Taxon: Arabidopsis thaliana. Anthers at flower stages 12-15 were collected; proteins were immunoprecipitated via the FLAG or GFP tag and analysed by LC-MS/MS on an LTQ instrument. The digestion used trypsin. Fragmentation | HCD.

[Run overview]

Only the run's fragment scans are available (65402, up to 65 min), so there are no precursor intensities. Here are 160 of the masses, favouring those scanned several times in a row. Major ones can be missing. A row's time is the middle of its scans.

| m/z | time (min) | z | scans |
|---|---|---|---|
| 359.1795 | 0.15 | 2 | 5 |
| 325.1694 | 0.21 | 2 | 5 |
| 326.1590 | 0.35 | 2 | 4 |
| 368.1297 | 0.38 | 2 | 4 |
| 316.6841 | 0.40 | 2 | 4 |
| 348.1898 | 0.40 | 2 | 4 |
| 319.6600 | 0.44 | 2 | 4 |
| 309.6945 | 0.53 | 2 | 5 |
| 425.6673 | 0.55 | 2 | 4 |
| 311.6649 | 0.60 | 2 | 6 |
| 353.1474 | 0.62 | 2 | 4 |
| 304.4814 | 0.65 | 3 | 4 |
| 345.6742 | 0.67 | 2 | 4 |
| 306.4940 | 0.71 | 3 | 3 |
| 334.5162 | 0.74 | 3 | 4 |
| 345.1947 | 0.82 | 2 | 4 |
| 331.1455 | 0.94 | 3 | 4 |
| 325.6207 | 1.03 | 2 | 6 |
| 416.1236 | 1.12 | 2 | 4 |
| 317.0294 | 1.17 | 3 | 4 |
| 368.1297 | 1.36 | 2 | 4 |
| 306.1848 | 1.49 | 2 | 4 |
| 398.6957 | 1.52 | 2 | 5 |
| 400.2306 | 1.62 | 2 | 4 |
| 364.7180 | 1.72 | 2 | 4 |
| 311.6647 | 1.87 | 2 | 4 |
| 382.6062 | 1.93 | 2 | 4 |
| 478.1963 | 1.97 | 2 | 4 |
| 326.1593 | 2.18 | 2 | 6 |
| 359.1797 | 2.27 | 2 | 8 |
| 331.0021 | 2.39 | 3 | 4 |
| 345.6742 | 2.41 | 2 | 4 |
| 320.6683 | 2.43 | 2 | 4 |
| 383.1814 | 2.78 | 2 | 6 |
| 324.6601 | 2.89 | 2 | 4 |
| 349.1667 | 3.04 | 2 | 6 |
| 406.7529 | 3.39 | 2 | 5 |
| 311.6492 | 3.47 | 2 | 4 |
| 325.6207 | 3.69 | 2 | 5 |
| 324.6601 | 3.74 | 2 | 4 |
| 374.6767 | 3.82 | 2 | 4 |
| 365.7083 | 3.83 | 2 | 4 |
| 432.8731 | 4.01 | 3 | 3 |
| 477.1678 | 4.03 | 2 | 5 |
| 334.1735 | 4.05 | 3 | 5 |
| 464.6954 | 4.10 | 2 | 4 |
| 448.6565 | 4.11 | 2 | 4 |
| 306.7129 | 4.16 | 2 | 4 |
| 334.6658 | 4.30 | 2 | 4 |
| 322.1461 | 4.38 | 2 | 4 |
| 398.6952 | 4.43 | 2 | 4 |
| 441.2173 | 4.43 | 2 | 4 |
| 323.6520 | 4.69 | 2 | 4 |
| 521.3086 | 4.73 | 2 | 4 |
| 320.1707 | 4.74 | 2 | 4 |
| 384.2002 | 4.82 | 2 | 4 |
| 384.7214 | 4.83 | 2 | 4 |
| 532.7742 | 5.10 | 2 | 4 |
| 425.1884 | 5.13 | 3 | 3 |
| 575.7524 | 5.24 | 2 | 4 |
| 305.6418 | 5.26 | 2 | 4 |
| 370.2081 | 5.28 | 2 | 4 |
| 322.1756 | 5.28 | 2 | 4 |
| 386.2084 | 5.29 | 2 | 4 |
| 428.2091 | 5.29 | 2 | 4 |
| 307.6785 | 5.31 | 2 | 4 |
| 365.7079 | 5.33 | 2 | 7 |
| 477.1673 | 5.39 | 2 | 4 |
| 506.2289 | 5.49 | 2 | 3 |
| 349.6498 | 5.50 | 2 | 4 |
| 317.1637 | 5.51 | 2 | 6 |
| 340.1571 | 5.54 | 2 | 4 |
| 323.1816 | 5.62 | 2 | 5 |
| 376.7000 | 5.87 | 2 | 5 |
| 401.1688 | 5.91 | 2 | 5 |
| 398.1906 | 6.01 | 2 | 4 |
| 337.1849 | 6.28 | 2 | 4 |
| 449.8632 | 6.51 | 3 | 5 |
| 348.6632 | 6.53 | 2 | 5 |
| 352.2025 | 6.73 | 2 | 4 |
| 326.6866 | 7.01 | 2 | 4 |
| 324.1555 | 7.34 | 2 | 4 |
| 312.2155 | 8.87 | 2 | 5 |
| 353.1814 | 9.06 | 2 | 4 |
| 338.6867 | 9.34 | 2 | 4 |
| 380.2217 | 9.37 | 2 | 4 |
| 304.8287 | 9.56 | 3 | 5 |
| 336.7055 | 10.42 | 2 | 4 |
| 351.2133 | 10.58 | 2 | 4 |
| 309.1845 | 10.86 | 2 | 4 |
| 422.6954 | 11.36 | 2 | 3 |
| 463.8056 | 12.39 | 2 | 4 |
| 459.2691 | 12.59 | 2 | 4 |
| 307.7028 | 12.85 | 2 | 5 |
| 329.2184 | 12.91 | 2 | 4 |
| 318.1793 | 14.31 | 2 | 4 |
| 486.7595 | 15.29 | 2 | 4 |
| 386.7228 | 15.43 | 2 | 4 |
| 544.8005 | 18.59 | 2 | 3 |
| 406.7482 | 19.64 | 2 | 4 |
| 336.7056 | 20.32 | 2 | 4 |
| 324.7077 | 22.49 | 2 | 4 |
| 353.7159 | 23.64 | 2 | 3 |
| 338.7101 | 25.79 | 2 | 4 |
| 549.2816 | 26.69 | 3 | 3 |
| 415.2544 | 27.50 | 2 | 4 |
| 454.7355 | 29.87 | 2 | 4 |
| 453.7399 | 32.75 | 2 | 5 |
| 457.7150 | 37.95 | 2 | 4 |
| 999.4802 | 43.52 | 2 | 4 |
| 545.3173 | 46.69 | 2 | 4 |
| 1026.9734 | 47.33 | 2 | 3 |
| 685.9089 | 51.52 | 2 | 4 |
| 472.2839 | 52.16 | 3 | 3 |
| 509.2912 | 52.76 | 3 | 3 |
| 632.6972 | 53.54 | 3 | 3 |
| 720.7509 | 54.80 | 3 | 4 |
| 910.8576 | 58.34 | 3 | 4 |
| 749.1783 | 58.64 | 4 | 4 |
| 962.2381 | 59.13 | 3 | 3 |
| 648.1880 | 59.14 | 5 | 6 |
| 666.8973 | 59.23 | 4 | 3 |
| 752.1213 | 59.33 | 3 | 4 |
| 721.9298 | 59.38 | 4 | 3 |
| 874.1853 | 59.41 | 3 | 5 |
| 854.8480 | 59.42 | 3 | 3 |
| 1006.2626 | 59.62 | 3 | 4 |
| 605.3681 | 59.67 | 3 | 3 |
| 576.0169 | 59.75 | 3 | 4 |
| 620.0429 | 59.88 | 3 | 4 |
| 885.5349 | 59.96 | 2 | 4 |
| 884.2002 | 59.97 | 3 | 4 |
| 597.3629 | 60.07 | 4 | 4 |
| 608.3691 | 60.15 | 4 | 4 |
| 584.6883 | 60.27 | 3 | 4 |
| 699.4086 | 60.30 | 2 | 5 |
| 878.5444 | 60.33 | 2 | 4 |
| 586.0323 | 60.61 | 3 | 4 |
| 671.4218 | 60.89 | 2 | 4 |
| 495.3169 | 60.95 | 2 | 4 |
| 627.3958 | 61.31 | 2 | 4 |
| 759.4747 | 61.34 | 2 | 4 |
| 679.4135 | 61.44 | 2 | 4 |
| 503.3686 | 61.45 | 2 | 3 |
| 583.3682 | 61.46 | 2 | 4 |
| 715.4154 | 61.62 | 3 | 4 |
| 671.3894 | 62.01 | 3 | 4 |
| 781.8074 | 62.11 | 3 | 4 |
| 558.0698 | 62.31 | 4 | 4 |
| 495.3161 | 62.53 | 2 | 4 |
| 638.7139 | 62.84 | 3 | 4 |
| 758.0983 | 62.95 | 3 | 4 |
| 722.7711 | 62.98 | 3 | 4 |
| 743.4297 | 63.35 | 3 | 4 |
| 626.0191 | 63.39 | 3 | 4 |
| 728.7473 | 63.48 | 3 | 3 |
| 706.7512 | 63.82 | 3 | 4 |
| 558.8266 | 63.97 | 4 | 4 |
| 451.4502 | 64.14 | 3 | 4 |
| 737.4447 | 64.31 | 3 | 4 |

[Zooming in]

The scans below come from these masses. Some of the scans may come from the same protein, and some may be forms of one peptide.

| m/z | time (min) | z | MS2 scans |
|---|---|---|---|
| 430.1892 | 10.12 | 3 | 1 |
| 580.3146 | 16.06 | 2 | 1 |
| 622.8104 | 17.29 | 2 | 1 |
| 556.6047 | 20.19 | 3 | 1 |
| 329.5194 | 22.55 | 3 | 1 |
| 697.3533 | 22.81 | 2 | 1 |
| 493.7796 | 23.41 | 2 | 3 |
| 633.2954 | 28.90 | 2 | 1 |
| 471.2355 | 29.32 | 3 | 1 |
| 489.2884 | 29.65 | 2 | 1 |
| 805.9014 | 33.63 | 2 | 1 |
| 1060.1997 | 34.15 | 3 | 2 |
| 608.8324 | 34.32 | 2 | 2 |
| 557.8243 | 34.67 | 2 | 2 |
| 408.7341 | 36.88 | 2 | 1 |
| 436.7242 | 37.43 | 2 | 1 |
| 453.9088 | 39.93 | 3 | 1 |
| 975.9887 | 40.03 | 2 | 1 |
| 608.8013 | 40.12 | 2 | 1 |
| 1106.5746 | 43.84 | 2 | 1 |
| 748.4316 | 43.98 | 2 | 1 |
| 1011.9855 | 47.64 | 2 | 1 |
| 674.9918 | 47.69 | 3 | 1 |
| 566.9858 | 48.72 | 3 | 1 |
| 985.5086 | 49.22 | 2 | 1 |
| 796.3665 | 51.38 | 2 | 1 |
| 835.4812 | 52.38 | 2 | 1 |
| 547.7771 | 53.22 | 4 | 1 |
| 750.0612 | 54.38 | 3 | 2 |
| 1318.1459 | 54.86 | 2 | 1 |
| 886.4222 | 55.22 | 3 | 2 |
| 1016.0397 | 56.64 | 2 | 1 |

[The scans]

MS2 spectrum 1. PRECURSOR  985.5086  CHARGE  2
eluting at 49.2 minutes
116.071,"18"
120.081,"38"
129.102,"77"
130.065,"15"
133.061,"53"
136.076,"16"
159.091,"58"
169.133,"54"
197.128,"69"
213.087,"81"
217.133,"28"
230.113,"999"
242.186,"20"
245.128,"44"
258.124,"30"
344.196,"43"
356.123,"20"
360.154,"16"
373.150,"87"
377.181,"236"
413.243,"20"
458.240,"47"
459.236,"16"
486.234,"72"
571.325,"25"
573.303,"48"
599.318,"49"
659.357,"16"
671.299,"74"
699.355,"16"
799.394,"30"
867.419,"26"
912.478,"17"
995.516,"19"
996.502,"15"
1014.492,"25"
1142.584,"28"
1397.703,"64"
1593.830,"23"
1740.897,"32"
Best match: WADIIKPGSVNTDPVFPN
Confidence: 0.90
Close rivals: none found
Protein: Photosystem I chlorophyll a/b-binding protein 2, chloroplastic (LHCA2, Q9SYW8)
Peak annotations: 133.061 (y1), 230.113 (y2), 377.181 (y3), 573.303 (y5), 258.124 (b2), 373.150 (b3), 486.234 (b4), 599.318 (b5), 1397.703 (b13), 699.355 (b13++), 1593.830 (b15), 1740.897 (b16), 213.087 (y2-NH3), 360.154 (y3-NH3), 458.240 (y4-H2O), 671.299 (y6-NH3), 571.325 (a5), 169.133 (int PV-CO), 197.128 (int PV), 217.133 (int FP-CO), 242.186 (int IK), 245.128 (int FP), 344.196 (int PVF), 120.081 (imm. F), 159.091 (imm. W)

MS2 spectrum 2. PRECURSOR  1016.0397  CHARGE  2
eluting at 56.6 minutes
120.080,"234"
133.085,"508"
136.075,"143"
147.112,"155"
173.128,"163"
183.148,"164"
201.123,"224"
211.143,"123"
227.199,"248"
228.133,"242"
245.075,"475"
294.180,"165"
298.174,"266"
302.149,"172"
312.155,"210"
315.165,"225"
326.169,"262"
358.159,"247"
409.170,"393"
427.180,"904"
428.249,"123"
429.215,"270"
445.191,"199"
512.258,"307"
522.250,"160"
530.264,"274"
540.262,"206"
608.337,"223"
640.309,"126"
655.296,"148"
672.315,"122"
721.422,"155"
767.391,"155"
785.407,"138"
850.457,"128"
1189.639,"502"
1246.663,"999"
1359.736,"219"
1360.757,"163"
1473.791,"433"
Best match: EDISINLGPLEELSNLFK
Confidence: 0.99
Close rivals: none found
Protein: Urease accessory protein G (AT9943_LOCUS8474, A0A7G2EHD2)
Peak annotations: 147.112 (y1), 294.180 (y2), 608.337 (y5), 721.422 (y6), 850.457 (y7), 1189.639 (y10), 1246.663 (y11), 1359.736 (y12), 1473.791 (y13), 245.075 (b2), 358.159 (b3), 445.191 (b4), 672.315 (b6), 785.407 (b7), 427.180 (b4-H2O), 540.262 (b5-H2O), 655.296 (b6-NH3), 767.391 (b7-H2O), 173.128 (int IS-CO), 183.148 (int PL-CO), 201.123 (int IS), 211.143 (int PL), 228.133 (int IN), 315.165 (int SIN), 428.249 (int ISIN), 120.080 (imm. F)

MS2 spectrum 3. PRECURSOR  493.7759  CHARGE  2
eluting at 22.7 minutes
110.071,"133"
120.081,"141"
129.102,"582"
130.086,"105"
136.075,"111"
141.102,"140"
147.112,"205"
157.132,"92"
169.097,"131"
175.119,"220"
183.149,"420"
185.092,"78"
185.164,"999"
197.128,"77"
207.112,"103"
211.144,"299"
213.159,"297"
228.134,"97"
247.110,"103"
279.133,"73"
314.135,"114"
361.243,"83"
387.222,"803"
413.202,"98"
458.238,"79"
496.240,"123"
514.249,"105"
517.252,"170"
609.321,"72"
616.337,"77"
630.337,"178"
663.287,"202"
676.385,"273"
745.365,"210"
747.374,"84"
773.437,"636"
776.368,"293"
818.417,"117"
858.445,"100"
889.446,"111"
Best match: KIDIPNMR
Confidence: 0.90
Close rivals: none found
Protein: K Homology domain-containing protein (C24_LOCUS8841, A0A5S9X187)
Peak annotations: 175.119 (y1), 517.252 (y4), 630.337 (y5), 745.365 (y6), 858.445 (y7)

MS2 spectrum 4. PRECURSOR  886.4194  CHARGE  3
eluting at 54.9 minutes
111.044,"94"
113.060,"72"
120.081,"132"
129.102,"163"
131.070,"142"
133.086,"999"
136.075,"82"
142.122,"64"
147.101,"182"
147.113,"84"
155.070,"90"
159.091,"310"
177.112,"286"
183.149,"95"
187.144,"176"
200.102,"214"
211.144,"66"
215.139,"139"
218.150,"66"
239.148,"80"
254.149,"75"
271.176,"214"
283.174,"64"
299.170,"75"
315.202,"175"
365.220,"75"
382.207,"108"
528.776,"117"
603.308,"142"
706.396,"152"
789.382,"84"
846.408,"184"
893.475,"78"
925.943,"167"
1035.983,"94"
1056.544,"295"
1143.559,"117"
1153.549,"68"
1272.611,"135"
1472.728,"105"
Best match: LTGTDVGYPGGLWFDPLGWGSGSPAK plus a sodium ion in place of a proton (+21.982 Da), site not determined
Confidence: 0.40
Close rivals: none found
Protein: Photosystem I chlorophyll a/b-binding protein 2, chloroplastic (LHCA2, Q9SYW8), if the peptide is right
Peak annotations: 147.113 (y1), 218.150 (y2), 315.202 (y3), 603.308 (y7), 789.382 (y8), 846.408 (y9), 1056.544 (y11), 528.776 (y11++), 925.943 (y18++), 1035.983 (y20++), 215.139 (b2), 129.102 (y1-H2O), 254.149 (b3-H2O), 187.144 (a2), 183.149 (int PL-CO), 211.144 (int PL), 120.081 (imm. F), 136.075 (imm. Y), 159.091 (imm. W)

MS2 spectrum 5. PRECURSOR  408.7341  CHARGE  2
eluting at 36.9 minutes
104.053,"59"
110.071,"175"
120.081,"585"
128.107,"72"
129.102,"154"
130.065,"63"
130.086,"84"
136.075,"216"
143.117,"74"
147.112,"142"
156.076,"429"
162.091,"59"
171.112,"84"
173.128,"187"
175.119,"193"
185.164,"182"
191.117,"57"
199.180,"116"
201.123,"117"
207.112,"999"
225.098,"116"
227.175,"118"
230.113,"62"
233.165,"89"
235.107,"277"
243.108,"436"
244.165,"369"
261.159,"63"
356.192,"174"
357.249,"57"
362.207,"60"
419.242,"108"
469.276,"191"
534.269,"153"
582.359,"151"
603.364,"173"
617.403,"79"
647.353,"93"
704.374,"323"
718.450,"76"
Best match: QNILSNK
Confidence: 0.45
Close rivals: QNLLSNK (prob. 0.45)
Protein: Ent-kaurenoic acid oxidase 1 (KAO1, O23051) (or a close relative)
Peak annotations, assuming the first: 147.112 (y1), 243.108 (b2), 356.192 (b3), 469.276 (b4), 129.102 (y1-H2O), 130.086 (y1-NH3), 225.098 (b2-H2O)

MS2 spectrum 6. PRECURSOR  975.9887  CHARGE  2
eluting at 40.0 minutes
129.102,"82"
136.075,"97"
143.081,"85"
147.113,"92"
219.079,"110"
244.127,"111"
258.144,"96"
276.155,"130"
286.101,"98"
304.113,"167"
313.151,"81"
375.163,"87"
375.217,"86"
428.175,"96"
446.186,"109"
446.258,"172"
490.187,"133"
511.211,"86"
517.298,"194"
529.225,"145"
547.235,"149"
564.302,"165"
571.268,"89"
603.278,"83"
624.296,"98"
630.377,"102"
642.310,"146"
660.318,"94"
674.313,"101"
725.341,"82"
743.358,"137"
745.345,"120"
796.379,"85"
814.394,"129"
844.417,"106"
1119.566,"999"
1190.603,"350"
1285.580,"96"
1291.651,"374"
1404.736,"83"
Best match: AATSDTLTAPYNDIAAVEK
Confidence: 0.99
Close rivals: none found
Protein: Glutamate-1-semialdehyde 2,1-aminomutase 2, chloroplastic (GSA2, Q42522)
Peak annotations: 147.113 (y1), 276.155 (y2), 446.258 (y4), 517.298 (y5), 630.377 (y6), 1119.566 (y10), 1190.603 (y11), 1291.651 (y12), 1404.736 (y13), 143.081 (b2), 244.127 (b3), 446.186 (b5), 547.235 (b6), 660.318 (b7), 129.102 (y1-H2O), 258.144 (y2-H2O), 313.151 (b4-H2O), 428.175 (b5-H2O), 529.225 (b6-H2O), 642.310 (b7-H2O), 743.358 (b8-H2O), 814.394 (b9-H2O), 286.101 (int TSD-H2O), 304.113 (int TSD), 375.163 (int PYN), 603.278 (int PYNDI), 674.313 (int PYNDIA), 136.075 (imm. Y)

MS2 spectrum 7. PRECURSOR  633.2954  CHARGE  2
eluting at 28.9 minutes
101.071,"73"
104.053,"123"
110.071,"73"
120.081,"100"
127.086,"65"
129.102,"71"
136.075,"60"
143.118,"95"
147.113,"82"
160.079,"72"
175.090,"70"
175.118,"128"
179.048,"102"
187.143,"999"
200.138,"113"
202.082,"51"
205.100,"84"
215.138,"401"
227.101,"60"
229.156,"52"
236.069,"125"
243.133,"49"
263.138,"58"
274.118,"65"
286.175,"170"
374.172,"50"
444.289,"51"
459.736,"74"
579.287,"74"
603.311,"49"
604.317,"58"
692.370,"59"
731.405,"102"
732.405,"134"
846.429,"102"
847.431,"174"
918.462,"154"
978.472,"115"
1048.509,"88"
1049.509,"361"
Best match: MTDPEIFEQR
Confidence: 0.90
Close rivals: none found
Protein: 5-oxoprolinase 1 (OXP1, Q9FIZ7)
Peak annotations: 175.118 (y1), 579.287 (y4), 692.370 (y5), 918.462 (y7), 459.736 (y7++), 205.100 (a2), 101.071 (imm. Q), 104.053 (imm. M), 120.081 (imm. F)

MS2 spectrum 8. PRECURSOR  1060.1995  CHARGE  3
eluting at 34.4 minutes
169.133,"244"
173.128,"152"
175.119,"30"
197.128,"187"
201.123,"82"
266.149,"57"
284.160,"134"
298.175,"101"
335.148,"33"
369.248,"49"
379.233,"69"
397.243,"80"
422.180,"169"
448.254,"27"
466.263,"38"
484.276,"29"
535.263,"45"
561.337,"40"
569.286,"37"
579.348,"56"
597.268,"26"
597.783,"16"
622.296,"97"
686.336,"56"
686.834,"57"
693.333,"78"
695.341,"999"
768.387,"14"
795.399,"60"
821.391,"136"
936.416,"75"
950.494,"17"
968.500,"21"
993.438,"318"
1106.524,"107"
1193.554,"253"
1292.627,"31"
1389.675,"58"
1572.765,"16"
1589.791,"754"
Best match: not identified

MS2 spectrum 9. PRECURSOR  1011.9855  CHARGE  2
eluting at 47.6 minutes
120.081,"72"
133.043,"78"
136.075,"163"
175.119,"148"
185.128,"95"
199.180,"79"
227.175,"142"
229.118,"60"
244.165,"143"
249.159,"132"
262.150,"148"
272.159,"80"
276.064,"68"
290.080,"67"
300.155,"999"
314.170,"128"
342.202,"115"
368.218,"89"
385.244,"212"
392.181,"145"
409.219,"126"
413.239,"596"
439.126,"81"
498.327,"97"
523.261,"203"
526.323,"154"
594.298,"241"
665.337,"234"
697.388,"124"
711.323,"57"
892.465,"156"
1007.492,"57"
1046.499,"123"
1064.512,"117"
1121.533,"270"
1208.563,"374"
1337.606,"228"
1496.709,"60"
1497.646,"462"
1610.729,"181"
Best match: ADLLLC[Carbamidomethyl]ESGGDNLAANFSR
Confidence: 0.99
Close rivals: none found
Protein: Urease accessory protein G (AT9943_LOCUS8474, A0A7G2EHD2)
Peak annotations: 175.119 (y1), 262.150 (y2), 409.219 (y3), 523.261 (y4), 594.298 (y5), 665.337 (y6), 892.465 (y8), 1007.492 (y9), 1064.512 (y10), 1121.533 (y11), 1208.563 (y12), 1337.606 (y13), 1497.646 (y14), 1610.729 (y15), 300.155 (b3), 413.239 (b4), 526.323 (b5), 1046.499 (y10-H2O), 272.159 (a3), 385.244 (a4), 498.327 (a5), 185.128 (int LA), 199.180 (int LL-CO), 227.175 (int LL), 229.118 (int DL), 290.080 (int C[Carbamidomethyl]E), 342.202 (int DLL), 120.081 (imm. F), 133.043 (imm. C(cam))

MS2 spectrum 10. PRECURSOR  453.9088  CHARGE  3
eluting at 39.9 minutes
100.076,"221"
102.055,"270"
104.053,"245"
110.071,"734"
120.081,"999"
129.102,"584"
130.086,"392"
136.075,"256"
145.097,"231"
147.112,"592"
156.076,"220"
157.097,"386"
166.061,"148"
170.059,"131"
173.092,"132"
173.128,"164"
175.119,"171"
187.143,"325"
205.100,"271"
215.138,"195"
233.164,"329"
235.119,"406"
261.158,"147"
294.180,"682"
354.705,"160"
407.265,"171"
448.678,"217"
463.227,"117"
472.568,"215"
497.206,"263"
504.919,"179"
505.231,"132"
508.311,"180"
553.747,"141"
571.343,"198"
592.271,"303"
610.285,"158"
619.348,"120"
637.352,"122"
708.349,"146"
Best match: ELHTEIETIFK
Confidence: 0.99
Close rivals: none found
Protein: Exocyst complex component EXO70A1 (EXO70A1, Q9LZD3)
Peak annotations: 147.112 (y1), 294.180 (y2), 407.265 (y3), 508.311 (y4), 637.352 (y5), 610.285 (b5), 129.102 (y1-H2O), 130.086 (y1-NH3), 619.348 (y5-H2O), 463.227 (b4-H2O), 592.271 (b5-H2O), 102.055 (a1), 215.138 (a2), 233.164 (int IF-CO), 261.158 (int IF), 110.071 (imm. H), 120.081 (imm. F)

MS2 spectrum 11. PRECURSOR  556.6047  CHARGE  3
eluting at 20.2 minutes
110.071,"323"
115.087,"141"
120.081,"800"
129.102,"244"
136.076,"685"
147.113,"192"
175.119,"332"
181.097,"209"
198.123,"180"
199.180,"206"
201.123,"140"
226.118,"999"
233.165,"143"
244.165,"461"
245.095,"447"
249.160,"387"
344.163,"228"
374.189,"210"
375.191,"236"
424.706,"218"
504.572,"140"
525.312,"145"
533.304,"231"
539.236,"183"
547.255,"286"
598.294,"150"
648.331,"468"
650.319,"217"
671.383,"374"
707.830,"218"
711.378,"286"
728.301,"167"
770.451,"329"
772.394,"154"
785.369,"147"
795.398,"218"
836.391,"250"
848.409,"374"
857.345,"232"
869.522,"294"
Best match: VGPDSVGAHPGPVC[Carbamidomethyl]YR
Confidence: 0.90
Close rivals: none found
Protein: 5-oxoprolinase 1 (OXP1, Q9FIZ7)
Peak annotations: 175.119 (y1), 848.409 (y7), 424.706 (y7++), 650.319 (y12++), 707.830 (y13++), 504.572 (y14+++), 129.102 (a2), 110.071 (imm. H), 136.076 (imm. Y)

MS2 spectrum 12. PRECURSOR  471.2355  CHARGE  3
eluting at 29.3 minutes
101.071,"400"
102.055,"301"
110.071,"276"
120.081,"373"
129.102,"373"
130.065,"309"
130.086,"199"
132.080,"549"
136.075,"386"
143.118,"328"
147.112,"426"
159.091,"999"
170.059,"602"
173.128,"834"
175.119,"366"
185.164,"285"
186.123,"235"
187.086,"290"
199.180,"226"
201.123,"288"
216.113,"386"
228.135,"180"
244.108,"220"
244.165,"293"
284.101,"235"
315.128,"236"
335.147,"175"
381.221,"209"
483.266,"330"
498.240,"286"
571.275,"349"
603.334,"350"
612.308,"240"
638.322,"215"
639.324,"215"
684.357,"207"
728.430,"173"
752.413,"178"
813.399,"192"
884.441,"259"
Best match: WNVQAEIVHC[Carbamidomethyl]R
Confidence: 0.99
Close rivals: none found
Protein: Photosystem I chlorophyll a/b-binding protein 2, chloroplastic (LHCA2, Q9SYW8)
Peak annotations: 175.119 (y1), 335.147 (y2), 571.275 (y4), 684.357 (y5), 813.399 (y6), 884.441 (y7), 498.240 (y8-NH3++), 284.101 (b2-NH3), 101.071 (imm. Q), 102.055 (imm. E), 110.071 (imm. H), 159.091 (imm. W)

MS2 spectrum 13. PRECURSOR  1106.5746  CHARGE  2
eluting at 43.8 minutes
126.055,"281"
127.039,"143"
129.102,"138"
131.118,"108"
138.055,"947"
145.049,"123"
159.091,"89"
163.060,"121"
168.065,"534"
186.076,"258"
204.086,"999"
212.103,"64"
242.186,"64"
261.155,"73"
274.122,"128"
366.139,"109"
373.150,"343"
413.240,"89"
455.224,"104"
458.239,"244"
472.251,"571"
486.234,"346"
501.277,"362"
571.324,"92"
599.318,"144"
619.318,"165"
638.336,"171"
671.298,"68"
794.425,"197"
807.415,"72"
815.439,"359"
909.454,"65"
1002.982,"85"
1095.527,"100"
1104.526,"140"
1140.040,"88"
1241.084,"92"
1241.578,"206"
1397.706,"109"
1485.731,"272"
Relative to scan 1, the neutral mass is about 242.13 Da heavier. Shared peaks include that scan's b3, b4, b5 and b13. Moved by the same mass: scan 1's y2 to 472.251 (y4 here), y3 to 619.318 (y5 here), y5 to 815.439 (y7 here).
Best match: WADIIKPGSVNTDPVFPNNK
Confidence: 0.90
Close rivals: none found
Protein: Photosystem I chlorophyll a/b-binding protein 2, chloroplastic (LHCA2, Q9SYW8)
Peak annotations: 261.155 (y2), 472.251 (y4), 619.318 (y5), 815.439 (y7), 1485.731 (y14), 807.415 (y15++), 373.150 (b3), 486.234 (b4), 599.318 (b5), 1397.706 (b13), 129.102 (y1-H2O), 455.224 (y4-NH3), 458.239 (a4), 571.324 (a5), 413.240 (int ADII), 159.091 (imm. W)

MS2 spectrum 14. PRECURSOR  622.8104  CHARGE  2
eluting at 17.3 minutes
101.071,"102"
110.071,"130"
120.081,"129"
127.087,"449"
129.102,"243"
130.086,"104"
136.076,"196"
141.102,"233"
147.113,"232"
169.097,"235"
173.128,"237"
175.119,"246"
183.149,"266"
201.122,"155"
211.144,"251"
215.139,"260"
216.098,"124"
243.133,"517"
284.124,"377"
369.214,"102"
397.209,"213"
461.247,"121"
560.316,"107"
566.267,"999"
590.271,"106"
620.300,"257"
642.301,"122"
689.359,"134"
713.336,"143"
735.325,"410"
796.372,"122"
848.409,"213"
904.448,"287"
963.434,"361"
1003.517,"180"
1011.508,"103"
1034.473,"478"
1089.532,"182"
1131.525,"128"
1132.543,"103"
Best match: LPADIDSETQR
Confidence: 0.99
Close rivals: none found
Protein: ABC transporter G family member 32 (ABCG32, O81016)
Peak annotations: 175.119 (y1), 620.300 (y5), 735.325 (y6), 848.409 (y7), 963.434 (y8), 1034.473 (y9), 1131.525 (y10), 566.267 (y10++), 211.144 (b2), 397.209 (b4), 183.149 (a2), 369.214 (a4), 141.102 (int PA-CO), 169.097 (int PA), 284.124 (int PAD), 101.071 (imm. Q)
Further peaks fit a co-eluting peptide: IEVSQEVANTR (2+), giving 243.133 (b2), 461.247 (y4), 560.316 (y5), 689.359 (y6), 904.448 (y8), 1003.517 (y9)

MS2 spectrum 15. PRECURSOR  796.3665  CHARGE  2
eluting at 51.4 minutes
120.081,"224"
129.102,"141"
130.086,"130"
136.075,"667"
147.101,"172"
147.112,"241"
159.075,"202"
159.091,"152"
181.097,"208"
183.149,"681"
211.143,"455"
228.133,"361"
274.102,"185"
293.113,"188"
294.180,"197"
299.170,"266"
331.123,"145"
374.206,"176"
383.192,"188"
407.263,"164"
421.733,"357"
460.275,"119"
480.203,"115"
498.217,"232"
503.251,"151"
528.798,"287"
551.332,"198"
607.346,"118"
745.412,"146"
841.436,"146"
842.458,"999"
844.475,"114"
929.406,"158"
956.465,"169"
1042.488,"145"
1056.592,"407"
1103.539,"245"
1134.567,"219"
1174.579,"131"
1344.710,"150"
Best match: TGDGSAFDYAAEFLK
Confidence: 0.99
Close rivals: none found
Protein: 5-oxoprolinase 1 (OXP1, Q9FIZ7)
Peak annotations: 147.112 (y1), 407.263 (y3), 607.346 (y5), 841.436 (y7), 956.465 (y8), 1103.539 (y9), 1174.579 (y10), 159.075 (b2), 274.102 (b3), 331.123 (b4), 129.102 (y1-H2O), 130.086 (y1-NH3), 120.081 (imm. F), 136.075 (imm. Y)

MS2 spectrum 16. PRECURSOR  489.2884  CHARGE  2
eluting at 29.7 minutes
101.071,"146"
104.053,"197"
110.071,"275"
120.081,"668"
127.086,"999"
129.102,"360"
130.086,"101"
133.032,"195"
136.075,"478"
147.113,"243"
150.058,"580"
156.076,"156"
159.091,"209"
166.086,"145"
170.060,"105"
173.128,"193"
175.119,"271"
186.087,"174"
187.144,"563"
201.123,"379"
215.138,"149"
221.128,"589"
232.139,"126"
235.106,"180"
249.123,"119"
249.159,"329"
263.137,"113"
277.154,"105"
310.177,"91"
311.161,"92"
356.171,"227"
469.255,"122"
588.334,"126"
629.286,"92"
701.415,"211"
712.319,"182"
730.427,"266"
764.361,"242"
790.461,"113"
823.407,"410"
Best match: LYIAELQK
Confidence: 0.90
Close rivals: none found
Protein: Protein FORGETTER 1 (FGT1, F4IF36)
Peak annotations: 147.113 (y1), 588.334 (y5), 701.415 (y6), 277.154 (b2), 129.102 (y1-H2O), 130.086 (y1-NH3), 249.159 (a2), 101.071 (imm. Q), 136.075 (imm. Y)

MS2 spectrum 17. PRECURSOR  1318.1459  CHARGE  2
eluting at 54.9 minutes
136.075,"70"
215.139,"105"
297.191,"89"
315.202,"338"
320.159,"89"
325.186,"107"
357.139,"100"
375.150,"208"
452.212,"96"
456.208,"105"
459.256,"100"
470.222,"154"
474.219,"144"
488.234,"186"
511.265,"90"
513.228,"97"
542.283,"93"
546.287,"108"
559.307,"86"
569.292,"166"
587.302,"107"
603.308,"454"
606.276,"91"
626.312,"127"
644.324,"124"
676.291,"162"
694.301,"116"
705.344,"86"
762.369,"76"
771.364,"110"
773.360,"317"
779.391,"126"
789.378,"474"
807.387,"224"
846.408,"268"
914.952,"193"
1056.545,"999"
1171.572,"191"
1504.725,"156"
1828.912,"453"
Best match: LTGTDVGYPGGLWFDPLGWGSGSPAK
Confidence: 0.99
Close rivals: none found
Protein: Photosystem I chlorophyll a/b-binding protein 2, chloroplastic (LHCA2, Q9SYW8)
Peak annotations: 315.202 (y3), 459.256 (y5), 546.287 (y6), 603.308 (y7), 846.408 (y9), 1056.545 (y11), 1171.572 (y12), 1504.725 (y14), 1828.912 (y18), 914.952 (y18++), 215.139 (b2), 488.234 (b5), 587.302 (b6), 644.324 (b7), 807.387 (b8), 297.191 (y3-H2O), 470.222 (b5-H2O), 569.292 (b6-H2O), 626.312 (b7-H2O), 559.307 (a6), 779.391 (a8), 320.159 (int VGY), 325.186 (int PGGL), 375.150 (int TGTD), 511.265 (int PGGLW), 136.075 (imm. Y)

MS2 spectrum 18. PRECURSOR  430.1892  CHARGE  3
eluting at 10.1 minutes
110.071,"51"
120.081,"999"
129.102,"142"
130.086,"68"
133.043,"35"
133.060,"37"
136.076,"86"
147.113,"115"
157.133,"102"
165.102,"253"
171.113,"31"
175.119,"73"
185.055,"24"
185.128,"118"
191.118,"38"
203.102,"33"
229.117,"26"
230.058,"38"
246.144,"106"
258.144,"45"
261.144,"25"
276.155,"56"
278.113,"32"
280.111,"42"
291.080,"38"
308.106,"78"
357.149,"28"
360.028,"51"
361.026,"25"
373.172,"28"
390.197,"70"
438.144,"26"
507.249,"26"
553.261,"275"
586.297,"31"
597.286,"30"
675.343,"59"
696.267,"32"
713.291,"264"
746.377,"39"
Best match: C[Carbamidomethyl]DPAGHFYGHK
Confidence: 0.60
Close rivals: none found
Protein: Proteasome subunit alpha type-6-A (PAA1, O81146) (or a close relative), if the peptide is right
Peak annotations: 147.113 (y1), 507.249 (y9++), 129.102 (y1-H2O), 130.086 (y1-NH3), 133.043 (a1), 110.071 (imm. H), 120.081 (imm. F), 136.076 (imm. Y)

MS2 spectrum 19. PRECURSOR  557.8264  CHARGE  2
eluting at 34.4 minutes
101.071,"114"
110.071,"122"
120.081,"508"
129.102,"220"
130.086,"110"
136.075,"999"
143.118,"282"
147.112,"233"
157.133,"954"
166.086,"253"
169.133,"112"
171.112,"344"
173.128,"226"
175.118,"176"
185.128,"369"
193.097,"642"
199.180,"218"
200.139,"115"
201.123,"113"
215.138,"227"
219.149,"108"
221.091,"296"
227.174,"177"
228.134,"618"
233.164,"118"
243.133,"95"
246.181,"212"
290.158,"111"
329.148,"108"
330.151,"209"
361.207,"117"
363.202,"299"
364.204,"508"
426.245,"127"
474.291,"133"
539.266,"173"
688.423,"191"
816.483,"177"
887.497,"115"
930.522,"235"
Best match: ALNGATILDVK
Confidence: 0.98
Close rivals: none found
Protein: Phenazine biosynthesis PhzC/PhzF protein (At1g03210, A0A1P8ARL5)
Peak annotations: 147.112 (y1), 246.181 (y2), 361.207 (y3), 474.291 (y4), 688.423 (y6), 816.483 (y8), 930.522 (y9), 185.128 (b2), 129.102 (y1-H2O), 130.086 (y1-NH3), 157.133 (a2)

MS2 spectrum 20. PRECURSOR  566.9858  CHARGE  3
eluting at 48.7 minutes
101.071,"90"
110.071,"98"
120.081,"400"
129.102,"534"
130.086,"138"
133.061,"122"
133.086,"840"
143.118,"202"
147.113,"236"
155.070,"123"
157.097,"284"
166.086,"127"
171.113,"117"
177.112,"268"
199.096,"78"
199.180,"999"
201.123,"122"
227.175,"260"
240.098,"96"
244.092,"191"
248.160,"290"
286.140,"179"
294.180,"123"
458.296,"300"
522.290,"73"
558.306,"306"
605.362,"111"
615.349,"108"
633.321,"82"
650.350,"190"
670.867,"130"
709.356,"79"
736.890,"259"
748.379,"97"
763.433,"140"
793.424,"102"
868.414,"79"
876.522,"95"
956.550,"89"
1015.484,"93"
Best match: LLDQSSVTHLFPITK
Confidence: 0.99
Close rivals: none found
Protein: Proteasome subunit alpha type-6-A (PAA1, O81146)
Peak annotations: 147.113 (y1), 248.160 (y2), 458.296 (y4), 605.362 (y5), 956.550 (y8), 615.349 (y11++), 736.890 (y13++), 793.424 (y14++), 227.175 (b2), 129.102 (y1-H2O), 130.086 (y1-NH3), 294.180 (y5-H2O++), 670.867 (y12-NH3++), 199.180 (a2), 201.123 (int VT), 244.092 (int DQ), 101.071 (imm. Q), 110.071 (imm. H), 120.081 (imm. F)

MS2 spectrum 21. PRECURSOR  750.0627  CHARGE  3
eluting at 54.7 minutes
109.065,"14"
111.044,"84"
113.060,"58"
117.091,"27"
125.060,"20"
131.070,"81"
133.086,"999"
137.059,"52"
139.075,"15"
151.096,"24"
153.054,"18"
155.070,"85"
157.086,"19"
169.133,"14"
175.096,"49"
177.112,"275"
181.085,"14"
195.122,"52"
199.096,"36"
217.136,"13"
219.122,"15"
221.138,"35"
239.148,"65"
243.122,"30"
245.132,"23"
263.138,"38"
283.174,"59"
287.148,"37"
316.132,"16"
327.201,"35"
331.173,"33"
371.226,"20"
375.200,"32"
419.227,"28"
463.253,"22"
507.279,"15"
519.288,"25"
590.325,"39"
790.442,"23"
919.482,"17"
Best match: IMLYSPVPMSPLESLASSAVR
Confidence: 0.90
Close rivals: none found
Protein: Pyruvate kinase (AXX17_At5g55530, A0A178UH02)
Peak annotations: 519.288 (y5), 590.325 (y6), 790.442 (y8), 919.482 (y9), 245.132 (b2), 217.136 (a2)

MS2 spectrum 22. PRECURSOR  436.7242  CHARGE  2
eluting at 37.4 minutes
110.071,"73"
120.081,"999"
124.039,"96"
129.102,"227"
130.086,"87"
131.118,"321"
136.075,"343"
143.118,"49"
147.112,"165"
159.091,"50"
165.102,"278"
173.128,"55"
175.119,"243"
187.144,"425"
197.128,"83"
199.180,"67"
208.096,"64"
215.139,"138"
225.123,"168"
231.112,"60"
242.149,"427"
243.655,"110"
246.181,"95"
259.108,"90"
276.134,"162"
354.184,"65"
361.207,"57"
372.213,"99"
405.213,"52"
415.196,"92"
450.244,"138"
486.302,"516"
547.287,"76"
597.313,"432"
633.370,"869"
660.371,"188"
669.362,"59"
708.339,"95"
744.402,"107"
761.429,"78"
Best match: FQFGAFR
Confidence: 0.50
Close rivals: none found
Protein: 5-oxoprolinase 1 (OXP1, Q9FIZ7), if the peptide is right
Peak annotations: 175.119 (y1), 450.244 (y4), 597.313 (y5), 276.134 (b2), 708.339 (y6-NH3), 259.108 (b2-NH3), 120.081 (imm. F)

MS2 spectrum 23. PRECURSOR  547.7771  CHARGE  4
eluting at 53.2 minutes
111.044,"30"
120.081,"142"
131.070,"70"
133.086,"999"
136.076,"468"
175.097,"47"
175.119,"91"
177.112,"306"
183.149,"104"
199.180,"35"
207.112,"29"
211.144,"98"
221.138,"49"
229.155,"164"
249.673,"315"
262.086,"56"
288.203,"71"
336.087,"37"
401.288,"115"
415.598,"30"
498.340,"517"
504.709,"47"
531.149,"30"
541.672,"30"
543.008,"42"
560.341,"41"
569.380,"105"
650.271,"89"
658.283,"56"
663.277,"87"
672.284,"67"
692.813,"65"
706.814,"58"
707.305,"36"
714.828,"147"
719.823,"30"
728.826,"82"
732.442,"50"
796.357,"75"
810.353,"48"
Best match: IIGYLLLMQDQNDHDMIR
Confidence: 0.30
Close rivals: none found
Protein: Uncharacterized protein (C24_LOCUS15547, A0A5S9XM02), if the peptide is right
Peak annotations: 175.119 (y1), 288.203 (y2), 560.341 (b5), 199.180 (a2), 136.076 (imm. Y)

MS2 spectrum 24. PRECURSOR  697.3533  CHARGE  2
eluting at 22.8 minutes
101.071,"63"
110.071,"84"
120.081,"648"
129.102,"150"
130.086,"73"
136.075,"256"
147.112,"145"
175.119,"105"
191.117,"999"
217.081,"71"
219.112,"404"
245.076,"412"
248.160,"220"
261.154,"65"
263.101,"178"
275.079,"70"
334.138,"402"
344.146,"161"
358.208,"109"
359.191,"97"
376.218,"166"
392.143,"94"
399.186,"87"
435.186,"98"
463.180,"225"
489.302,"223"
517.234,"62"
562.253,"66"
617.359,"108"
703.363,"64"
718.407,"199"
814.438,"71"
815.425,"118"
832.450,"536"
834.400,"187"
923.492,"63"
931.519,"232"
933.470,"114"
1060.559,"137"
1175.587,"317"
Best match: AFDEVNTQLQTK
Confidence: 0.99
Close rivals: none found
Protein: ATP synthase subunit d, mitochondrial (At3g52300, Q9FT52)
Peak annotations: 147.112 (y1), 248.160 (y2), 376.218 (y3), 489.302 (y4), 617.359 (y5), 718.407 (y6), 832.450 (y7), 931.519 (y8), 1060.559 (y9), 1175.587 (y10), 219.112 (b2), 334.138 (b3), 463.180 (b4), 562.253 (b5), 129.102 (y1-H2O), 130.086 (y1-NH3), 358.208 (y3-H2O), 359.191 (y3-NH3), 814.438 (y7-H2O), 815.425 (y7-NH3), 191.117 (a2), 435.186 (a4), 217.081 (int DE-CO), 245.076 (int DE), 263.101 (int FD), 344.146 (int DEV), 392.143 (int FDE), 101.071 (imm. Q), 120.081 (imm. F)

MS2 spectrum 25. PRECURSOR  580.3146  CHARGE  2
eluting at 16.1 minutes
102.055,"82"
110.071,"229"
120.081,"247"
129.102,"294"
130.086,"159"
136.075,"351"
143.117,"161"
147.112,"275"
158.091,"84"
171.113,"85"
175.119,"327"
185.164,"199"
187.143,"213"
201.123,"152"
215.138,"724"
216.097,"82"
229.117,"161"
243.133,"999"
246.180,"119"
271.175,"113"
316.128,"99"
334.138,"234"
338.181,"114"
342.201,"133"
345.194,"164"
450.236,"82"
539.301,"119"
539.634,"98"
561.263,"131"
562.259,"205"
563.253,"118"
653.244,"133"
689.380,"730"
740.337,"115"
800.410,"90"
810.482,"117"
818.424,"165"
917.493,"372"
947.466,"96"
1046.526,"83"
Best match: IEVEPATSSVK
Confidence: 0.99
Close rivals: none found
Protein: 5-oxoprolinase 1 (OXP1, Q9FIZ7)
Peak annotations: 147.112 (y1), 246.180 (y2), 689.380 (y7), 345.194 (y7++), 818.424 (y8), 917.493 (y9), 1046.526 (y10), 243.133 (b2), 342.201 (b3), 129.102 (y1-H2O), 130.086 (y1-NH3), 800.410 (y8-H2O), 215.138 (a2), 201.123 (int EV-CO), 229.117 (int EV), 102.055 (imm. E)

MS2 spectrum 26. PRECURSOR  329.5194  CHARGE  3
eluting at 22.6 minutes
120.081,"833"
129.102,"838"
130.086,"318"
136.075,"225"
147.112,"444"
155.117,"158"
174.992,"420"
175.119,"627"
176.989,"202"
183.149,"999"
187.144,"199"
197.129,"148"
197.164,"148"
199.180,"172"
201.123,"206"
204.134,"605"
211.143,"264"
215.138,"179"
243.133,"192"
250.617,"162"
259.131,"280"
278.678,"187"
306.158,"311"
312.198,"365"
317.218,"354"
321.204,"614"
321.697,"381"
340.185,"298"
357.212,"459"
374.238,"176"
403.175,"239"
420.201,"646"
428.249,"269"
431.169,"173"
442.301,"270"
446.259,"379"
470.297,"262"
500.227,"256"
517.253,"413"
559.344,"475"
Best match: KIDIPNMR
Confidence: 0.99
Close rivals: none found
Protein: K Homology domain-containing protein (C24_LOCUS8841, A0A5S9X187)
Peak annotations: 175.119 (y1), 306.158 (y2), 420.201 (y3), 517.253 (y4), 259.131 (y4++), 357.212 (b3), 470.297 (b4), 403.175 (y3-NH3), 500.227 (y4-NH3), 250.617 (y4-NH3++), 340.185 (b3-NH3), 442.301 (a4)

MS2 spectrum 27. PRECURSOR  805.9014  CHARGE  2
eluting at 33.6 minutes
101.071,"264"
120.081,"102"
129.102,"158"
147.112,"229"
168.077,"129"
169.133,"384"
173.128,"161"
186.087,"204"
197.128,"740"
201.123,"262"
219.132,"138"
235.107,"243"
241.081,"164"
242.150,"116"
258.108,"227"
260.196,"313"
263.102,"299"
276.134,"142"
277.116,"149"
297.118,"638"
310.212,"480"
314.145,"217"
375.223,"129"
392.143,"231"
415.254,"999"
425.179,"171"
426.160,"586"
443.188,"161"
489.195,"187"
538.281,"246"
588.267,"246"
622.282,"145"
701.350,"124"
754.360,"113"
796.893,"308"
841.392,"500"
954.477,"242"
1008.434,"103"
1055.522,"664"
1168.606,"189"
Best match: QGQEITISTDYDLK
Confidence: 0.99
Close rivals: none found
Protein: Pyruvate kinase (AXX17_At5g55530, A0A178UH02)
Peak annotations: 147.112 (y1), 260.196 (y2), 375.223 (y3), 538.281 (y4), 754.360 (y6), 841.392 (y7), 954.477 (y8), 1055.522 (y9), 1168.606 (y10), 186.087 (b2), 314.145 (b3), 443.188 (b4), 129.102 (y1-H2O), 168.077 (b2-H2O), 297.118 (b3-NH3), 425.179 (b4-H2O), 426.160 (b4-NH3), 101.071 (a1), 796.893 (parent-H2O++), 173.128 (int IS-CO), 201.123 (int IS), 258.108 (int QE), 415.254 (int ITIS)

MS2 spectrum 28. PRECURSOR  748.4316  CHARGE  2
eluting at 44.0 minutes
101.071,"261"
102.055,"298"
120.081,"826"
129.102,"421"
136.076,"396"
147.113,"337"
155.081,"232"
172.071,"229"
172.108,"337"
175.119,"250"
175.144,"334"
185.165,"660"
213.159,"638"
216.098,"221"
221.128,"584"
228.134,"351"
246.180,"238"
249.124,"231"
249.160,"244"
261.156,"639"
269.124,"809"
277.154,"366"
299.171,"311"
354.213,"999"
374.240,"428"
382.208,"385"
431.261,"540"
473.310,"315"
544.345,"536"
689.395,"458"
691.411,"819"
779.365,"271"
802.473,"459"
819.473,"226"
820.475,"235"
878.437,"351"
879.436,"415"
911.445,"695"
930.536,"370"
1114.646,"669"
Best match: GGPGITQADLLVINK
Confidence: 0.99
Close rivals: none found
Protein: Urease accessory protein G (AT9943_LOCUS8474, A0A7G2EHD2)
Peak annotations: 147.113 (y1), 261.156 (y2), 374.240 (y3), 473.310 (y4), 1114.646 (y10), 691.411 (y13++), 269.124 (b4), 382.208 (b5), 129.102 (y1-H2O), 779.365 (b9-H2O), 354.213 (a5), 101.071 (imm. Q)

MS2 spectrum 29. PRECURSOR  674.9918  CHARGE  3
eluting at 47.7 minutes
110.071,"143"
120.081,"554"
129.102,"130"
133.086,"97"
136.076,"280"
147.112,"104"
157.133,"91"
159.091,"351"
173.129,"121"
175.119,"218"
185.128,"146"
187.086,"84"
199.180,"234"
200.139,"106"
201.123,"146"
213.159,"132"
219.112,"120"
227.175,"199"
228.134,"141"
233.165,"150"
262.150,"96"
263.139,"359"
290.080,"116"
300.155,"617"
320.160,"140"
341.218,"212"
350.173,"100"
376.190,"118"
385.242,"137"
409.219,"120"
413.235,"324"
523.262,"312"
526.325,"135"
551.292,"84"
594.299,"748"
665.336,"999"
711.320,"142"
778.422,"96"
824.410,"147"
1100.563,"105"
Same neutral mass as scan 9, in a different charge state and at about the same time. Recurring here: that scan's b4, b5, y1, y2, y3, y4, y5 and y6.
Best match: ADLLLC[Carbamidomethyl]ESGGDNLAANFSR
Confidence: 0.99
Close rivals: none found
Protein: Urease accessory protein G (AT9943_LOCUS8474, A0A7G2EHD2)
Peak annotations: 175.119 (y1), 262.150 (y2), 409.219 (y3), 523.262 (y4), 594.299 (y5), 665.336 (y6), 778.422 (y7), 300.155 (b3), 413.235 (b4), 526.325 (b5), 385.242 (a4), 157.133 (int LA-CO), 185.128 (int LA), 199.180 (int LL-CO), 200.139 (int NL-CO), 227.175 (int LL), 228.134 (int NL), 290.080 (int C[Carbamidomethyl]E), 120.081 (imm. F)

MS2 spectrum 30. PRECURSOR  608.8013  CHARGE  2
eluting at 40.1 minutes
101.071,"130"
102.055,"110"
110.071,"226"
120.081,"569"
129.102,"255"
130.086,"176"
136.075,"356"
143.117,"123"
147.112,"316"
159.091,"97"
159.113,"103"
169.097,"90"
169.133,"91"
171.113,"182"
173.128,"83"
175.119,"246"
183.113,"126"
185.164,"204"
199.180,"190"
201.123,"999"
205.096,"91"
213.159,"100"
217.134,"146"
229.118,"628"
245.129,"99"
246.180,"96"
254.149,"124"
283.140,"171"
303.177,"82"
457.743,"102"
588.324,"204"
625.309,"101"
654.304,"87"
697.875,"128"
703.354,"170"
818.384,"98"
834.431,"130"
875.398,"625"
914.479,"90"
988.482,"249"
Best match: DLLGDDWVQR
Confidence: 0.99
Close rivals: none found
Protein: Exocyst complex component EXO70A1 (EXO70A1, Q9LZD3)
Peak annotations: 175.119 (y1), 303.177 (y2), 588.324 (y4), 703.354 (y5), 818.384 (y6), 875.398 (y7), 988.482 (y8), 229.118 (b2), 201.123 (a2), 143.117 (int LG-CO), 171.113 (int LG), 101.071 (imm. Q), 159.091 (imm. W)

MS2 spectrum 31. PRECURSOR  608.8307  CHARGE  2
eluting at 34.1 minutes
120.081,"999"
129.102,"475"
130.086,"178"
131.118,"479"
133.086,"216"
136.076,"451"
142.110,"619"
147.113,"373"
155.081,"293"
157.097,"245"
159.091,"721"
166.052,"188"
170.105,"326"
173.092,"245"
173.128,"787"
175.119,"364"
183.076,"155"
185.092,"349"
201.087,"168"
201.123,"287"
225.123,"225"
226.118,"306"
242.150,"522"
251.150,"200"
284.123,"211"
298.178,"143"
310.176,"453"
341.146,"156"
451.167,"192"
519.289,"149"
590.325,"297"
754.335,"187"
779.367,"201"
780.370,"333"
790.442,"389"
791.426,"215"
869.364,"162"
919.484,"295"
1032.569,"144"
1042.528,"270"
Relative to scan 21, this peptide measures about 1031.52 Da lighter. Shared peaks include scan 21's y5, y6, y8 and y9.
Best match: SPLESLASSAVR
Confidence: 0.99
Close rivals: none found
Protein: Pyruvate kinase (AXX17_At5g55530, A0A178UH02)
Peak annotations: 175.119 (y1), 519.289 (y5), 590.325 (y6), 790.442 (y8), 919.484 (y9), 1032.569 (y10), 185.092 (b2), 298.178 (b3), 157.097 (a2)

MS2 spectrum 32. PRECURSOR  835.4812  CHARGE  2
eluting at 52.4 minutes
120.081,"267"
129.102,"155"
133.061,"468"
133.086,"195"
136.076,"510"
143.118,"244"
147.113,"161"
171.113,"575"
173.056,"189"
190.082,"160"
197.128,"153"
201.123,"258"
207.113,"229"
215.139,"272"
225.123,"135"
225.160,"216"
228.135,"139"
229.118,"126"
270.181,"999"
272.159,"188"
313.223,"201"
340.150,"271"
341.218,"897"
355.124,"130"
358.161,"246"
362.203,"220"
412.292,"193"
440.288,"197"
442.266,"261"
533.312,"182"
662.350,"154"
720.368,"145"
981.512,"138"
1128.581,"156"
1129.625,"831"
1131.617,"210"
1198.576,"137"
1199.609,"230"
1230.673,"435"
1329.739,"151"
Best match: GLVAVTPSLAVETWVK
Confidence: 0.99
Close rivals: none found
Protein: hypothetical protein (At5g66590, A0A5S9YHU9)
Peak annotations: 147.113 (y1), 533.312 (y4), 662.350 (y5), 1129.625 (y10), 1230.673 (y11), 1329.739 (y12), 171.113 (b2), 270.181 (b3), 341.218 (b4), 440.288 (b5), 129.102 (y1-H2O), 143.118 (a2), 313.223 (a4), 412.292 (a5), 201.123 (int VT), 229.118 (int VE), 272.159 (int AVT)

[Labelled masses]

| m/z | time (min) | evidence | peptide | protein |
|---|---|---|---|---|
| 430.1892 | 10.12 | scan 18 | C[Carbamidomethyl]DPAGHFYGHK (uncertain) | PAA1 (or a close relative), if the peptide is right |
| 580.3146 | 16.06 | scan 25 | IEVEPATSSVK | OXP1 |
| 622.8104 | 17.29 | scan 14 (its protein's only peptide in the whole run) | LPADIDSETQR | ABCG32 (rests on one peptide) |
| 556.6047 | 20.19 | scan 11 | VGPDSVGAHPGPVC[Carbamidomethyl]YR | OXP1 |
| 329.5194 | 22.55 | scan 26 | KIDIPNMR | K Homology domain-containing protein (A0A5S9X187) |
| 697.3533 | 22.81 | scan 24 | AFDEVNTQLQTK | At3g52300 |
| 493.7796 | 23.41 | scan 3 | KIDIPNMR | K Homology domain-containing protein (A0A5S9X187) |
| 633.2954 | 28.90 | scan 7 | MTDPEIFEQR | OXP1 |
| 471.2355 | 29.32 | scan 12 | WNVQAEIVHC[Carbamidomethyl]R | LHCA2 |
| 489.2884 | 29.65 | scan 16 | LYIAELQK | FGT1 |
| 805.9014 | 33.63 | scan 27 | QGQEITISTDYDLK | Pyruvate kinase (A0A178UH02) |
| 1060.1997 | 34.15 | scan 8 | no label | - |
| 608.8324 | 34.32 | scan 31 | SPLESLASSAVR | Pyruvate kinase (A0A178UH02) |
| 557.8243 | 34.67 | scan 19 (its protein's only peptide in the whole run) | ALNGATILDVK | Phenazine biosynthesis PhzC/PhzF protein (A0A1P8ARL5) (rests on one peptide) |
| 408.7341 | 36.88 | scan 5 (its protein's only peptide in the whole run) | QNILSNK (I or L uncertain) | KAO1 (or a close relative) (rests on one peptide) |
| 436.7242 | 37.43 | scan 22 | FQFGAFR (only a guess) | OXP1, if the peptide is right |
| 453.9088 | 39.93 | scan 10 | ELHTEIETIFK | EXO70A1 |
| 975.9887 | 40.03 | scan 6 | AATSDTLTAPYNDIAAVEK | GSA2 |
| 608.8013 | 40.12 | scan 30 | DLLGDDWVQR | EXO70A1 |
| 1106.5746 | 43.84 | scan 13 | WADIIKPGSVNTDPVFPNNK | LHCA2 |
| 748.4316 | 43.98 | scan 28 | GGPGITQADLLVINK | Urease accessory protein G (A0A7G2EHD2) |
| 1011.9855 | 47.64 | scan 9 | ADLLLC[Carbamidomethyl]ESGGDNLAANFSR | Urease accessory protein G (A0A7G2EHD2) |
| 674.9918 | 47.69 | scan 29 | ADLLLC[Carbamidomethyl]ESGGDNLAANFSR | Urease accessory protein G (A0A7G2EHD2) |
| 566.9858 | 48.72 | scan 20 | LLDQSSVTHLFPITK | PAA1 |
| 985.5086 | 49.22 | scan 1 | WADIIKPGSVNTDPVFPN | LHCA2 |
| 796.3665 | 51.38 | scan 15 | TGDGSAFDYAAEFLK | OXP1 |
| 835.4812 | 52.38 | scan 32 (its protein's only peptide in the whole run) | GLVAVTPSLAVETWVK | hypothetical protein (A0A5S9YHU9) (rests on one peptide) |
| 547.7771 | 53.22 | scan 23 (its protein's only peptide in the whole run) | IIGYLLLMQDQNDHDMIR (only a guess) | Uncharacterized protein (A0A5S9XM02), if the peptide is right (rests on one peptide) |
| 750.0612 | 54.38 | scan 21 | IMLYSPVPMSPLESLASSAVR | Pyruvate kinase (A0A178UH02) |
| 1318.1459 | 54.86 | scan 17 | LTGTDVGYPGGLWFDPLGWGSGSPAK | LHCA2 |
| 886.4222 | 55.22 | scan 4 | LTGTDVGYPGGLWFDPLGWGSGSPAK and a sodium ion in place of a proton (+21.982 Da), position not fixed by the fragments (only a guess) | LHCA2, if the peptide is right |
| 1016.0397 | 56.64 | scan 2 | EDISINLGPLEELSNLFK | Urease accessory protein G (A0A7G2EHD2) |

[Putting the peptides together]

- Scans 1, 12, 13 and 17: 4 peptides of Photosystem I chlorophyll a/b-binding protein 2, chloroplastic (LHCA2, Q9SYW8). These scans cover residues 89-99 and 156-201 of its 257 residues. Scan 4 may belong here too.
- Scans 2, 9, 28 and 29: 3 peptides of Urease accessory protein G (AT9943_LOCUS8474, A0A7G2EHD2). These scans cover residues 305-341 and 363-377 of its 435 residues.
- Scans 7, 11, 15 and 25: 4 peptides of 5-oxoprolinase 1 (OXP1, Q9FIZ7). These scans cover residues 373-388, 600-614, 719-729 and 1154-1163 of its 1266 residues. Scan 22 may belong here too.
- Scans 10 and 30: 2 peptides of Exocyst complex component EXO70A1 (EXO70A1, Q9LZD3). These scans cover residues 344-354 and 489-498 of its 638 residues.
- Scans 21, 27 and 31: 3 peptides of Pyruvate kinase (AXX17_At5g55530, A0A178UH02). These scans cover residues 93-106 and 356-376 of its 498 residues.